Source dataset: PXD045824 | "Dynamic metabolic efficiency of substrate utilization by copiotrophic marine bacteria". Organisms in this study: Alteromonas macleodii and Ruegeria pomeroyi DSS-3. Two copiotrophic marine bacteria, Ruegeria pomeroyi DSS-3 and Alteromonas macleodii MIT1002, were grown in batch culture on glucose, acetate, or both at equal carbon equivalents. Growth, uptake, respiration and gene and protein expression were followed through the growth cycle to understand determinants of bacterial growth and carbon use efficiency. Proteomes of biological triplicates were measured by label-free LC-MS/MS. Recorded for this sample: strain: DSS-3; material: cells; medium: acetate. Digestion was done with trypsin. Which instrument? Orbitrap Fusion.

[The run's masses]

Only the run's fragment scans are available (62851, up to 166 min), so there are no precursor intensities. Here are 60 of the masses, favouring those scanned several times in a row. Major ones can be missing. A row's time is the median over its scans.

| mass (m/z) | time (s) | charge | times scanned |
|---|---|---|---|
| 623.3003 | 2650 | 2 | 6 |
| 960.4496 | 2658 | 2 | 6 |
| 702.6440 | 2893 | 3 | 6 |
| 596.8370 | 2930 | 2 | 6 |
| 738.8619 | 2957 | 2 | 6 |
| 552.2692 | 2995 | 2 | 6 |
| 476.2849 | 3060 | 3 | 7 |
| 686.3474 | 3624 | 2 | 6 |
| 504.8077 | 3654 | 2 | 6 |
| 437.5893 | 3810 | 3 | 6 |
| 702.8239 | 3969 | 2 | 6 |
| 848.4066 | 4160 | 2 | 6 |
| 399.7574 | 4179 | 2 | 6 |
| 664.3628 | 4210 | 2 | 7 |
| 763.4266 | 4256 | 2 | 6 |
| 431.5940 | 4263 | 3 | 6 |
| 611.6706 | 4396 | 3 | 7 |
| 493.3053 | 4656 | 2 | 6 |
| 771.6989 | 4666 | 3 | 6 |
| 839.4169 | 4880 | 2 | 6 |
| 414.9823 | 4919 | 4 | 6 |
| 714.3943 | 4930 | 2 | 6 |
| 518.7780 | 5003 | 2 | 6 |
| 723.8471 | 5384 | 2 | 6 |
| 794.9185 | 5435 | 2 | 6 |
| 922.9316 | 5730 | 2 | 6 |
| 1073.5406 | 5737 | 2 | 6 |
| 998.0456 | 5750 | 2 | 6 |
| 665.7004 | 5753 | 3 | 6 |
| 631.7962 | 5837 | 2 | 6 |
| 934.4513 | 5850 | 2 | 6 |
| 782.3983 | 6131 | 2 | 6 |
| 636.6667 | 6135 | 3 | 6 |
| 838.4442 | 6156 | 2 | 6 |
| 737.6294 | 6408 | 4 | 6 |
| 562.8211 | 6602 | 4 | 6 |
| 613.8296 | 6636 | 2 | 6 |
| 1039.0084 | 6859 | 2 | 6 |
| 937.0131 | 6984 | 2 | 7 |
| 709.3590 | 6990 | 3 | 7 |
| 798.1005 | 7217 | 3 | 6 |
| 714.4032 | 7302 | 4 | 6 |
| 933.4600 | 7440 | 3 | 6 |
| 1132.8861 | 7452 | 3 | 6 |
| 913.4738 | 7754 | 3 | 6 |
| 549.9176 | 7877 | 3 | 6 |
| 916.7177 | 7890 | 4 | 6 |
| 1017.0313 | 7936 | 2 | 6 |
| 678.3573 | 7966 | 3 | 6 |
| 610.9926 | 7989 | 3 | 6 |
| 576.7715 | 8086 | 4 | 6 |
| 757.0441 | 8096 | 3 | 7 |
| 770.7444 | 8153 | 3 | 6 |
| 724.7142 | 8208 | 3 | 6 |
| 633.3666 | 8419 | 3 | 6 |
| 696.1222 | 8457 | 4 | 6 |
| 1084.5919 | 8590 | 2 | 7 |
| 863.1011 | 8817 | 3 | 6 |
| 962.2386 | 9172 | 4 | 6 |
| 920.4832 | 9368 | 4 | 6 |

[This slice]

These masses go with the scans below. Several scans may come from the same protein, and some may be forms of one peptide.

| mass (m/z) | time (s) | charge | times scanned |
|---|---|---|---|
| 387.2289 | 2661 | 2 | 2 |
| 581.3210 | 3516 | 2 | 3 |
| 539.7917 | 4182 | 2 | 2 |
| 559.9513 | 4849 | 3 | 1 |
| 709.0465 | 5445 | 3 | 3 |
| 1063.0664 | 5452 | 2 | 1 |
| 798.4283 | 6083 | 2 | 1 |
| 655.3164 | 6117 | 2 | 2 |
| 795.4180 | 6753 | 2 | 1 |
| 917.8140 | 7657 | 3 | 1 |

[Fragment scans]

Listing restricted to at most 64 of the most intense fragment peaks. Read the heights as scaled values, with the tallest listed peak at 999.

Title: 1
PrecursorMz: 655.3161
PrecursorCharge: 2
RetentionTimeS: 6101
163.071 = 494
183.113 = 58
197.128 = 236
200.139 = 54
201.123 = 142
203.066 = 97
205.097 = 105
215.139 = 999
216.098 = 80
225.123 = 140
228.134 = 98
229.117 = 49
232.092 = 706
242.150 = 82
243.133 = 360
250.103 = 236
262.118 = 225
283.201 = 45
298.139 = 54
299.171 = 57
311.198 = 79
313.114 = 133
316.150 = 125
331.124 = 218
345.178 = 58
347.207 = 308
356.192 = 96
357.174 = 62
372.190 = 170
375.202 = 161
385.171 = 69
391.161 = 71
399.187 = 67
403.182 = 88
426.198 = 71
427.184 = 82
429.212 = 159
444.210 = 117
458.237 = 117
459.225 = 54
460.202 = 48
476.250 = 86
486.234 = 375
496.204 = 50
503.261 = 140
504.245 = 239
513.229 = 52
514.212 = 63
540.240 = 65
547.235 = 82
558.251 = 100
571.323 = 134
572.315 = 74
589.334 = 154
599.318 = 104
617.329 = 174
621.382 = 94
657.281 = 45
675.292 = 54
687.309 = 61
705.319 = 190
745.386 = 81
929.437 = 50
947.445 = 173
First choice: EIFGGIQSDLSGS
How sure: confident
Interpreted peaks: y2 163.07, int(LS-18) 183.11, int(LS) 201.12, int(SD) 203.07, int(FG) 205.10, a2 215.14, int(QS) 216.10, b2-18 225.12, int(GGI) 228.13, int(DL) 229.12, y3-18 232.09, int(IQ) 242.15, b2 243.13, y3 250.10, int(FGG) 262.12, int(SDL-18) 298.14, int(GIQ) 299.17, int(QSD-18) 313.11, int(SDL) 316.15, int(QSD) 331.12, y4-18 345.18, int(GGIQ) 356.19, b3-18 372.19, int(IFGG) 375.20, int(SDLS) 403.18, b4-18 429.21, int(IQSD) 444.21, y5-18 460.20, a5 476.25, b5-18 486.23, b5 504.25, y6-18 547.24, a6 589.33, b6-18 599.32, b6 617.33, y7-18 675.29, b7 745.39, b9-18 929.44, b9 947.45

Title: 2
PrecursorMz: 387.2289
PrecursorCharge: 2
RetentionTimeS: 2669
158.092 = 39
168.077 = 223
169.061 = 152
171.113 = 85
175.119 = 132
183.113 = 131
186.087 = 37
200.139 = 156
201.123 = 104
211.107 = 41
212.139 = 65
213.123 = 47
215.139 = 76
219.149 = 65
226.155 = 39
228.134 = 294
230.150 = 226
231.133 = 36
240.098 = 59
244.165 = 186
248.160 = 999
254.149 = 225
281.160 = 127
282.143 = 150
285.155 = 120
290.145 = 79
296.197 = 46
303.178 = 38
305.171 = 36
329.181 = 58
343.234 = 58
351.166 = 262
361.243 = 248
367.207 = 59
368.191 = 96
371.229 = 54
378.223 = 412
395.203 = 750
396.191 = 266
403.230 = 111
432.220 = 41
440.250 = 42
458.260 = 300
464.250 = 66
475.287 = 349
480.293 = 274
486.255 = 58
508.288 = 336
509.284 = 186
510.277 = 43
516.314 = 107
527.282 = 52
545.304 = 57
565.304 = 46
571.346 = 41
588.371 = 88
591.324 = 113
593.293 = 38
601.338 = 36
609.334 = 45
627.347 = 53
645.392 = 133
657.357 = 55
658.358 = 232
First choice: QGLNITK
How sure: confident
Interpreted peaks: a2 158.09, b2-18 168.08, b2-17 169.06, int(GL) 171.11, b2 186.09, int(LN-28) 200.14, int(IT) 215.14, int(LN) 228.13, y2-18 230.15, y2-17 231.13, y2 248.16, b3-18 281.16, b3-17 282.14, int(GLN) 285.16, int(NIT) 329.18, y3-18 343.23, y3 361.24, precursor-18^2 378.22, b4-18 395.20, b4-17 396.19, y4-17 458.26, y4 475.29, b5-18 508.29, y5-17 571.35, y5 588.37, b6-18 609.33, b6 627.35, y6 645.39

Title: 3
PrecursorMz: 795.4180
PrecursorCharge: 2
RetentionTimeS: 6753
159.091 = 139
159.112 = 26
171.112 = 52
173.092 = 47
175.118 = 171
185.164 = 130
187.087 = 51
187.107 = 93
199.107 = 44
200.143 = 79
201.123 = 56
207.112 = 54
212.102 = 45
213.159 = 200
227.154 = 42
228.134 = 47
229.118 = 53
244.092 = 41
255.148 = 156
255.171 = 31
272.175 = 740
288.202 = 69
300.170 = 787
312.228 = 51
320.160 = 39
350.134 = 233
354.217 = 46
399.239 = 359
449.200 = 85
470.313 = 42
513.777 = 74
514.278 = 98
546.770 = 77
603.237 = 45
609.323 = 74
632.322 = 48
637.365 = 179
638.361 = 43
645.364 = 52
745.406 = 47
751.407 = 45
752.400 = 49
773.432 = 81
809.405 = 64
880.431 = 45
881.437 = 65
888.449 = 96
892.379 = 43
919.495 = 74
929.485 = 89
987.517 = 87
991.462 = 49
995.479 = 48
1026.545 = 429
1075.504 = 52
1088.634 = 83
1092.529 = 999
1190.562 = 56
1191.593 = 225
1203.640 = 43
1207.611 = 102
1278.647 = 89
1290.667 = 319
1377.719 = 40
First choice: WIVVPNEDFITTR
How sure: confident
Interpreted peaks: W immonium 159.09, y1 175.12, int(IV-28) 185.16, int(PN) 212.10, int(IV) 213.16, int(NE) 244.09, a2 272.18, b2 300.17, int(IVV) 312.23, b3 399.24, y9^2 546.77, int(PNEDF) 603.24, y5 637.37, y6 752.40, y7 881.44, y8 995.48, y9-17 1075.50, y9 1092.53, y10 1191.59, y11 1290.67
Likely also present: VSFDLPPSLVDAEAK, 2+, precursor 794.42. Ions: b2 187.11, b4 449.20, y6 632.32, y7 745.41, y10 1026.55

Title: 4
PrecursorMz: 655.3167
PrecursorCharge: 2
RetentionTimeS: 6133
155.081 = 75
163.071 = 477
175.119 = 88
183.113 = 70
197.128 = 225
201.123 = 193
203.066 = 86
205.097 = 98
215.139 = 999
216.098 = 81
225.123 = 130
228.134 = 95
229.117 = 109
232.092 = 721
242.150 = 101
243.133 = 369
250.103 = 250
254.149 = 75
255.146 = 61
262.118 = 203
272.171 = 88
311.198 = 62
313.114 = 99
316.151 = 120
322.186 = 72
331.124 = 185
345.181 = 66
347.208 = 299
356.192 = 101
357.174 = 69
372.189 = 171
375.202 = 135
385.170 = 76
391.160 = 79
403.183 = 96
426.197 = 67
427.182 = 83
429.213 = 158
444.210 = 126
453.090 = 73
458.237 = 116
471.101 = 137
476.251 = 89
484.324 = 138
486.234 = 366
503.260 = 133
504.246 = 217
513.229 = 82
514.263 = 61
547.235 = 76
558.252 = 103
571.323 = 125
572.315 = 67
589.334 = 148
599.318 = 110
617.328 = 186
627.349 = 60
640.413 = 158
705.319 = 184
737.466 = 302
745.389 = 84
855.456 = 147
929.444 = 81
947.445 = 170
The same precursor as scan 1. Shared peaks include that scan's b2, b5, b6, b7, b9, y2 and y3.
First choice: EIFGGIQSDLSGS
How sure: confident
Interpreted peaks: y2 163.07, int(LS-18) 183.11, int(LS) 201.12, int(SD) 203.07, int(FG) 205.10, a2 215.14, int(QS) 216.10, b2-18 225.12, int(GGI) 228.13, int(DL) 229.12, y3-18 232.09, int(IQ) 242.15, b2 243.13, y3 250.10, int(FGG) 262.12, int(QSD-18) 313.11, int(SDL) 316.15, int(QSD) 331.12, y4-18 345.18, int(GGIQ) 356.19, b3-18 372.19, int(IFGG) 375.20, int(SDLS) 403.18, b4-18 429.21, int(IQSD) 444.21, a5 476.25, b5-18 486.23, b5 504.25, y6-18 547.24, a6 589.33, b6-18 599.32, b6 617.33, b7 745.39, b9-18 929.44, b9 947.45

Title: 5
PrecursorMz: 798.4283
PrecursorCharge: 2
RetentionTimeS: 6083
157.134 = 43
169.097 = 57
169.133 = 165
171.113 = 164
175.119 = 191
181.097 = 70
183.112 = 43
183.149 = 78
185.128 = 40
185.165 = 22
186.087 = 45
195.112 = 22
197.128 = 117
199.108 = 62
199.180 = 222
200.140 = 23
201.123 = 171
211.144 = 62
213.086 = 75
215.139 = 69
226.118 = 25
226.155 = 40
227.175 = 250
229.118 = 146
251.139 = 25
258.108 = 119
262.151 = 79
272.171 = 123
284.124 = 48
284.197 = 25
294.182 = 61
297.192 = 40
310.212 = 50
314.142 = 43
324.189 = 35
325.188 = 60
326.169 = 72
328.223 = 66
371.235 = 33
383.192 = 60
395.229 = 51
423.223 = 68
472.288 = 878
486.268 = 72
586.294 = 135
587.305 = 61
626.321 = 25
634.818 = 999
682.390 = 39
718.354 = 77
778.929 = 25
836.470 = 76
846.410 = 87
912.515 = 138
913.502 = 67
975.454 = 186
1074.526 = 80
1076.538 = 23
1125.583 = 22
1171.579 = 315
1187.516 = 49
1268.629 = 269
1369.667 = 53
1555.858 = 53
First choice: LLTPPVEQMDPLSR
How sure: confident
Interpreted peaks: int(PV-28) 169.13, int(TP-28) 171.11, y1 175.12, int(TP-18) 181.10, int(LS-18) 183.11, int(PL-28) 183.15, int(PP) 195.11, int(PV) 197.13, int(TP) 199.11, a2 199.18, int(LS) 201.12, int(PL) 211.14, int(DP) 213.09, int(LT) 215.14, b2 227.18, int(VE) 229.12, int(EQ) 258.11, y2 262.15, int(PPV) 294.18, b3-18 310.21, int(PVE) 326.17, b3 328.22, int(TPPV) 395.23, int(PPVE) 423.22, y4 472.29, y10^2 586.29, y11^2 634.82, y6 718.35, y7 846.41, y8 975.45, y9 1074.53, y10 1171.58, y11 1268.63, y12 1369.67

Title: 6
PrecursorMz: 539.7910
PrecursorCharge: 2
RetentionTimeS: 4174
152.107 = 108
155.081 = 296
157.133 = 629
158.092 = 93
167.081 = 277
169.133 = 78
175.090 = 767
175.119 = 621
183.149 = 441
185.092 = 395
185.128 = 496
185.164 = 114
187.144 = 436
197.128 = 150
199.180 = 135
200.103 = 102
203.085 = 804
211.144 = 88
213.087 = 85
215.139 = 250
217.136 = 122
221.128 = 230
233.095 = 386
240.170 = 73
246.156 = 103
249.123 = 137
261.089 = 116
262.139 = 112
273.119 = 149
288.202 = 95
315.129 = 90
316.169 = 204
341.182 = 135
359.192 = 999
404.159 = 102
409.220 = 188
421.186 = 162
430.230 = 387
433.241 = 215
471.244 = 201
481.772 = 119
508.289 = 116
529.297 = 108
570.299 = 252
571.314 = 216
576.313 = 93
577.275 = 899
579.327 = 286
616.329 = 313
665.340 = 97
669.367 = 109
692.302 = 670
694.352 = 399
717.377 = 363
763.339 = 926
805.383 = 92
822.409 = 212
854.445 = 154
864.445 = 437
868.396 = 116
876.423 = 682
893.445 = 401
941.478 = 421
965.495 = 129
First choice: LTFTSVAPDK
How sure: confident
Interpreted peaks: a2 187.14, b2-18 197.13, b2 215.14, y2 262.14, y3-18 341.18, y3 359.19, y4 430.23, y5 529.30, y6 616.33, y7 717.38, y8 864.45, y9 965.50
Likely also present: AMLADGVMDR, 2+, precursor 539.75. Ions: y1 175.12, b2 203.09, b3 316.17, y3 421.19, y5 577.28, y6 692.30, y7 763.34, y8 876.42

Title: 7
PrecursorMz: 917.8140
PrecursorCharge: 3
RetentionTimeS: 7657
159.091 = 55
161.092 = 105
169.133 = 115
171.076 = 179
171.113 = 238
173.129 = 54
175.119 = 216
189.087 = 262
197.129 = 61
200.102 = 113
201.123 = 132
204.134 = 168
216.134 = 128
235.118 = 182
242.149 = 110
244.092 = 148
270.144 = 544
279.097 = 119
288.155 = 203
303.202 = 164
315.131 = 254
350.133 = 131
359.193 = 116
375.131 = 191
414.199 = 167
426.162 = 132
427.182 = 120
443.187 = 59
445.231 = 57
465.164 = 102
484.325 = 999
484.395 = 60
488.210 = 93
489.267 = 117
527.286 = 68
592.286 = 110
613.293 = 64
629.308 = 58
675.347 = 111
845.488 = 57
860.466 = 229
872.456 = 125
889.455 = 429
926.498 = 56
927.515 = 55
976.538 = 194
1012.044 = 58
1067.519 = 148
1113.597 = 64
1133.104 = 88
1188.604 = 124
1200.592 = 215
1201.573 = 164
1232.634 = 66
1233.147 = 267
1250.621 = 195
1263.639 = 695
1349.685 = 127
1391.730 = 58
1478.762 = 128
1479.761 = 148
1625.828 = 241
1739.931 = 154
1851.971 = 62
First choice: STVAQNEAVIIFSKPVSAFSWGEVGK
How sure: confident
Interpreted peaks: W immonium 159.09, a2 161.09, b2-18 171.08, b2 189.09, y2 204.13, b3-18 270.14, b3 288.16, y3 303.20, int(NEA) 315.13, b4 359.19, int(NEAV) 414.20, int(AQNE) 443.19, y5 489.27, y6 675.35, y17^2 926.50, y10 1067.52, y21^2 1133.10, y22-17^2 1188.60, y23^2 1232.63, y12 1263.64, y13 1391.73, y14 1478.76, y14 isotope 1479.76, y15 1625.83

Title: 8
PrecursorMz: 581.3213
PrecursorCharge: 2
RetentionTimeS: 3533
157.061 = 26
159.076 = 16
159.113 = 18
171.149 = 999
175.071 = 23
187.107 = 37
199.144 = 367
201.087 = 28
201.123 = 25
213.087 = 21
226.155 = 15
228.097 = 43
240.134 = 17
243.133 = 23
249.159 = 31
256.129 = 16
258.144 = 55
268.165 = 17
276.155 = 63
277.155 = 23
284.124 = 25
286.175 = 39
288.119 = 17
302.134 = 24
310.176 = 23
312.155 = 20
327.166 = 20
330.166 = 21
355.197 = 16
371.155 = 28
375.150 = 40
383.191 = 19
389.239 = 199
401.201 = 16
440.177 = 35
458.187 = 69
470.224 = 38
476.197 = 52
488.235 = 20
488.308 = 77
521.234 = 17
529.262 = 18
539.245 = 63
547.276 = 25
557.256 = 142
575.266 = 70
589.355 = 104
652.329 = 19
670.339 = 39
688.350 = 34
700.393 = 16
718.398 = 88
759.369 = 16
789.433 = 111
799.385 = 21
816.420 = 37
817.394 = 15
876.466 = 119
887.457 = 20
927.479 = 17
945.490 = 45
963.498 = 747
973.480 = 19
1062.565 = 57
First choice: VVSSAETVLEK
How sure: confident
Interpreted peaks: int(SS-18) 157.06, int(SA) 159.08, int(VS-28) 159.11, a2 171.15, int(SS) 175.07, int(VS) 187.11, b2 199.14, int(AE) 201.09, int(TV) 201.12, int(LE) 243.13, y2-18 258.14, b3-18 268.17, y2 276.16, int(AET-18) 284.12, b3 286.18, int(SAE) 288.12, int(AET) 302.13, int(ETV-18) 312.16, int(ETV) 330.17, b4-18 355.20, int(SSAE) 375.15, y3 389.24, int(AETV) 401.20, y4 488.31, y5 589.36, y6-18 700.39, y6 718.40, y7 789.43, y8 876.47, y9-18 945.49, y9 963.50, y10 1062.57

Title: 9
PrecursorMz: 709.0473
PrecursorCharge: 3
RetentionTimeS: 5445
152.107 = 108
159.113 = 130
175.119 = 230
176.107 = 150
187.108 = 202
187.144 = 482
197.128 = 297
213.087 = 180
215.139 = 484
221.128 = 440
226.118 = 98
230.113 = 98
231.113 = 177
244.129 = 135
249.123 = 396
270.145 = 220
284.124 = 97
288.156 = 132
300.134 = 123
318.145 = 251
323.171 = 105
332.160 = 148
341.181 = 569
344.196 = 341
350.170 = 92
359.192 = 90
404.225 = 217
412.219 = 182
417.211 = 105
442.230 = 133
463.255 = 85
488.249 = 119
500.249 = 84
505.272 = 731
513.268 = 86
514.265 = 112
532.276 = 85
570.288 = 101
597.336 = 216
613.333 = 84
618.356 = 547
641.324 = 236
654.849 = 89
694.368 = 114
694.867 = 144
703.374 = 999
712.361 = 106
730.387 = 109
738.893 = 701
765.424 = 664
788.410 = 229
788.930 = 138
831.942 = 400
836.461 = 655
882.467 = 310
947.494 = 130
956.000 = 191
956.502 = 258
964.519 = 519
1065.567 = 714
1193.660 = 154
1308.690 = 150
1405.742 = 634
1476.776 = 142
Compared with scan 6, this peptide measures about 1046.55 Da heavier. The peaks in common include that scan's b2. Shifted by that mass: scan 6's y2 to 1308.69 (y11 here), y3 to 1405.74 (y12 here), y4 to 1476.78 (y13 here).
First choice: LTFTSVAPDKTQAFITTQR
How sure: confident
Interpreted peaks: int(SV-28) 159.11, y1 175.12, int(SV) 187.11, a2 187.14, b2-18 197.13, int(PD) 213.09, b2 215.14, int(TF-28) 221.13, int(TQ) 230.11, int(TF-18) 231.11, int(DK) 244.13, int(TF) 249.12, int(TSV-18) 270.15, int(APD) 284.12, int(TSV) 288.16, int(TFT-18) 332.16, int(PDK) 341.18, b3-18 344.20, int(TFT) 350.17, int(TSVA) 359.19, y3 404.23, int(APDK) 412.22, int(PDKT) 442.23, b4 463.26, y4-17 488.25, y4 505.27, b5-18 532.28, int(PDKTQ) 570.29, y10^2 597.34, y5 618.36, int(PDKTQA) 641.32, y11^2 654.85, y12-18^2 694.37, y12-17^2 694.87, y12^2 703.37, y13-17^2 730.39, y13^2 738.89, y6 765.42, y15^2 831.94, y7 836.46, y16^2 882.47, y8-17 947.49, y17^2 956.00, y17^2 isotope 956.50, y8 964.52, y9 1065.57, y10 1193.66, y11 1308.69, y12 1405.74, y13 1476.78

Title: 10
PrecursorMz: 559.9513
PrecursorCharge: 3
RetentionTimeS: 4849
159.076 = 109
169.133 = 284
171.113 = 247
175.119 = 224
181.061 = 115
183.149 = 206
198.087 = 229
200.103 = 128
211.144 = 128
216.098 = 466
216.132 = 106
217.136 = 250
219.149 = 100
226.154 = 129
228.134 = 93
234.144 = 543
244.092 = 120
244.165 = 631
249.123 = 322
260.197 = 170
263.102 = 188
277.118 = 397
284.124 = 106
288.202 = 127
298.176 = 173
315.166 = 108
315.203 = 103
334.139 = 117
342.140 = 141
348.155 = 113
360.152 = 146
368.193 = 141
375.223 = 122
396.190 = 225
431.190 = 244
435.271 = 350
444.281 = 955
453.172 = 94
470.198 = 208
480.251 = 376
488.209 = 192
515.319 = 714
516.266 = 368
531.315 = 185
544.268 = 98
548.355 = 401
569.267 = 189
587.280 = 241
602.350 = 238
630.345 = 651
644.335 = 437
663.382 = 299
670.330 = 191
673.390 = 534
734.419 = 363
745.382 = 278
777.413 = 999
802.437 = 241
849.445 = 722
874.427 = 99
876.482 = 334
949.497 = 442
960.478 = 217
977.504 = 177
First choice: SGSQAGVSQVFDAPISK
How sure: confident
Interpreted peaks: y2-18 216.13, int(AGV) 228.13, y2 234.14, int(DAP) 284.12, int(PIS) 298.18, int(VSQ) 315.17, int(FDA) 334.14, b4-18 342.14, b4 360.15, b5 431.19, y4 444.28, b6-18 470.20, b6 488.21, y5 515.32, b7-18 569.27, b7 587.28, y6 630.35, y7 777.41, y8 876.48
Likely also present: AAQDADIFLR, 2+, precursor 560.29. Ions: y1 175.12, y2 288.20, y3 435.27, y4 548.36, y5 663.38, y6 734.42, y7 849.45, y8 977.50

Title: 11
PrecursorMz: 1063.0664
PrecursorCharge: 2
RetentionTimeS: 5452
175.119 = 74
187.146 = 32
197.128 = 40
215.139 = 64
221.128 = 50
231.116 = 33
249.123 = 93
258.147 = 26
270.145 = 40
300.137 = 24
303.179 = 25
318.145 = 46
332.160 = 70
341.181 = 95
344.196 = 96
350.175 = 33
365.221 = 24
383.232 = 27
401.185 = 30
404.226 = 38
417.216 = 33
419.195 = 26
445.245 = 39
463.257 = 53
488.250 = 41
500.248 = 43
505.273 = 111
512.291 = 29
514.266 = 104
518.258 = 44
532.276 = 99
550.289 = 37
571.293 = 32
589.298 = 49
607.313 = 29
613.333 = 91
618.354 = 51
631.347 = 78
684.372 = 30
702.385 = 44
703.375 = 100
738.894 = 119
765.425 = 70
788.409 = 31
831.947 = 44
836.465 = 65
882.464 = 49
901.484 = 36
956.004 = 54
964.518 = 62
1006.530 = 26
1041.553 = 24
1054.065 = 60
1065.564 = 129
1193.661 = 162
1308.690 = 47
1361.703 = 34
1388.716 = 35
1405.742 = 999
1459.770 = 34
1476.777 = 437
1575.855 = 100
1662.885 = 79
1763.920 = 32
The same neutral mass as scan 9, at another charge and at about the same time. The peaks in common include scan 9's y11, y12, y12^2, y13, y13^2, y15^2, y16^2 and y17^2.
First choice: LTFTSVAPDKTQAFITTQR
How sure: confident
Interpreted peaks: y1 175.12, a2 187.15, b2-18 197.13, b2 215.14, int(TF-28) 221.13, int(TF) 249.12, int(SVA) 258.15, y2 303.18, int(PDK) 341.18, b3-18 344.20, y3 404.23, b4-18 445.25, b4 463.26, y4-17 488.25, y4 505.27, b5-18 532.28, b5 550.29, y5 618.35, b6-18 631.35, b7-18 702.39, y12^2 703.38, y13^2 738.89, y6 765.43, y15^2 831.95, y7 836.47, y16^2 882.46, y17^2 956.00, y8 964.52, y18^2 1006.53, precursor-18^2 1054.07, y9 1065.56, y10 1193.66, y11 1308.69, y12-17 1388.72, y12 1405.74, y13-17 1459.77, y13 1476.78, y14 1575.86, y15 1662.89, y16 1763.92

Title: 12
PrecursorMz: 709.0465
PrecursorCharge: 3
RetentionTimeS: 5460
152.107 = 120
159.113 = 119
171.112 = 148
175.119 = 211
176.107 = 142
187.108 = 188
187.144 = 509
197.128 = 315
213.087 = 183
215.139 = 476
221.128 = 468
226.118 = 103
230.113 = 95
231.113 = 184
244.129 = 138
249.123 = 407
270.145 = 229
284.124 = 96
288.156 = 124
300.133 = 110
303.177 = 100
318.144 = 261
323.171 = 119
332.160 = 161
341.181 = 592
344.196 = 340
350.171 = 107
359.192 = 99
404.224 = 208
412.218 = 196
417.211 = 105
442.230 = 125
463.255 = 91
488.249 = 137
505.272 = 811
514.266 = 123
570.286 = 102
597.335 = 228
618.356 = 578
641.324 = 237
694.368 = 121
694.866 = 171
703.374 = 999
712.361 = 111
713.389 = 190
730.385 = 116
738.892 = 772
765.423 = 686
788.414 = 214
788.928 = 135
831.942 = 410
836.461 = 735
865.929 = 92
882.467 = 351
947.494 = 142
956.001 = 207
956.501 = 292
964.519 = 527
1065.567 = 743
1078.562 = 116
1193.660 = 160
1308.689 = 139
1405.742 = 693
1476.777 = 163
The same neutral mass as scan 11, at another charge and at about the same time. The peaks in common include that scan's y11, y12, y12^2, y13, y13^2, y15^2, y16^2 and y17^2.
First choice: LTFTSVAPDKTQAFITTQR
How sure: confident
Interpreted peaks: int(SV-28) 159.11, int(VA) 171.11, y1 175.12, int(SV) 187.11, a2 187.14, b2-18 197.13, int(PD) 213.09, b2 215.14, int(TF-28) 221.13, int(TQ) 230.11, int(TF-18) 231.11, int(DK) 244.13, int(TF) 249.12, int(TSV-18) 270.15, int(APD) 284.12, int(TSV) 288.16, y2 303.18, int(TFT-18) 332.16, int(PDK) 341.18, b3-18 344.20, int(TFT) 350.17, int(TSVA) 359.19, y3 404.22, int(APDK) 412.22, int(PDKT) 442.23, b4 463.26, y4-17 488.25, y4 505.27, int(PDKTQ) 570.29, y10^2 597.34, y5 618.36, int(PDKTQA) 641.32, y12-18^2 694.37, y12-17^2 694.87, y12^2 703.37, y13-17^2 730.39, y13^2 738.89, y6 765.42, y15^2 831.94, y7 836.46, y16^2 882.47, y8-17 947.49, y17^2 956.00, y17^2 isotope 956.50, y8 964.52, y9 1065.57, y10 1193.66, y11 1308.69, y12 1405.74, y13 1476.78

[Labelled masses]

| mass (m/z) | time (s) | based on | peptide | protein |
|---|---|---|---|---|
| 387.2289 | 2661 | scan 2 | QGLNITK | Lipoprotein (V5V0K9) |
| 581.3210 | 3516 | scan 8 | VVSSAETVLEK | Lipoprotein (V5V0K9) |
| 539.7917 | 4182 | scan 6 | LTFTSVAPDK | Lipoprotein (V5V0K9) |
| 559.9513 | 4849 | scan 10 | SGSQAGVSQVFDAPISK | Lipoprotein (V5V0K9) |
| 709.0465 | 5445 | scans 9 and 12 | LTFTSVAPDKTQAFITTQR | Lipoprotein (V5V0K9) |
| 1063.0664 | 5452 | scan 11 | LTFTSVAPDKTQAFITTQR | Lipoprotein (V5V0K9) |
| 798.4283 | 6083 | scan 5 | LLTPPVEQMDPLSR | Mechanosensitive ion channel family protein (Q5LMX5) |
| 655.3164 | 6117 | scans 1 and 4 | EIFGGIQSDLSGS | Lipoprotein (V5V0K9) |
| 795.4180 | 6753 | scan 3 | WIVVPNEDFITTR | Mechanosensitive ion channel family protein (Q5LMX5) |
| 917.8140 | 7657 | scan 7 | STVAQNEAVIIFSKPVSAFSWGEVGK | Lipoprotein (V5V0K9) |

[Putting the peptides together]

- Scans 1, 2, 4, 6, 7, 8, 9, 10, 11 and 12: 7 peptides of Lipoprotein (SPO2973a, V5V0K9). These scans cover residues 36-115 and 132-144 of its 144 residues.
- Scans 3 and 5: 2 peptides of Mechanosensitive ion channel family protein (SPO3437, Q5LMX5). These scans cover residues 72-85 and 325-337 of its 453 residues.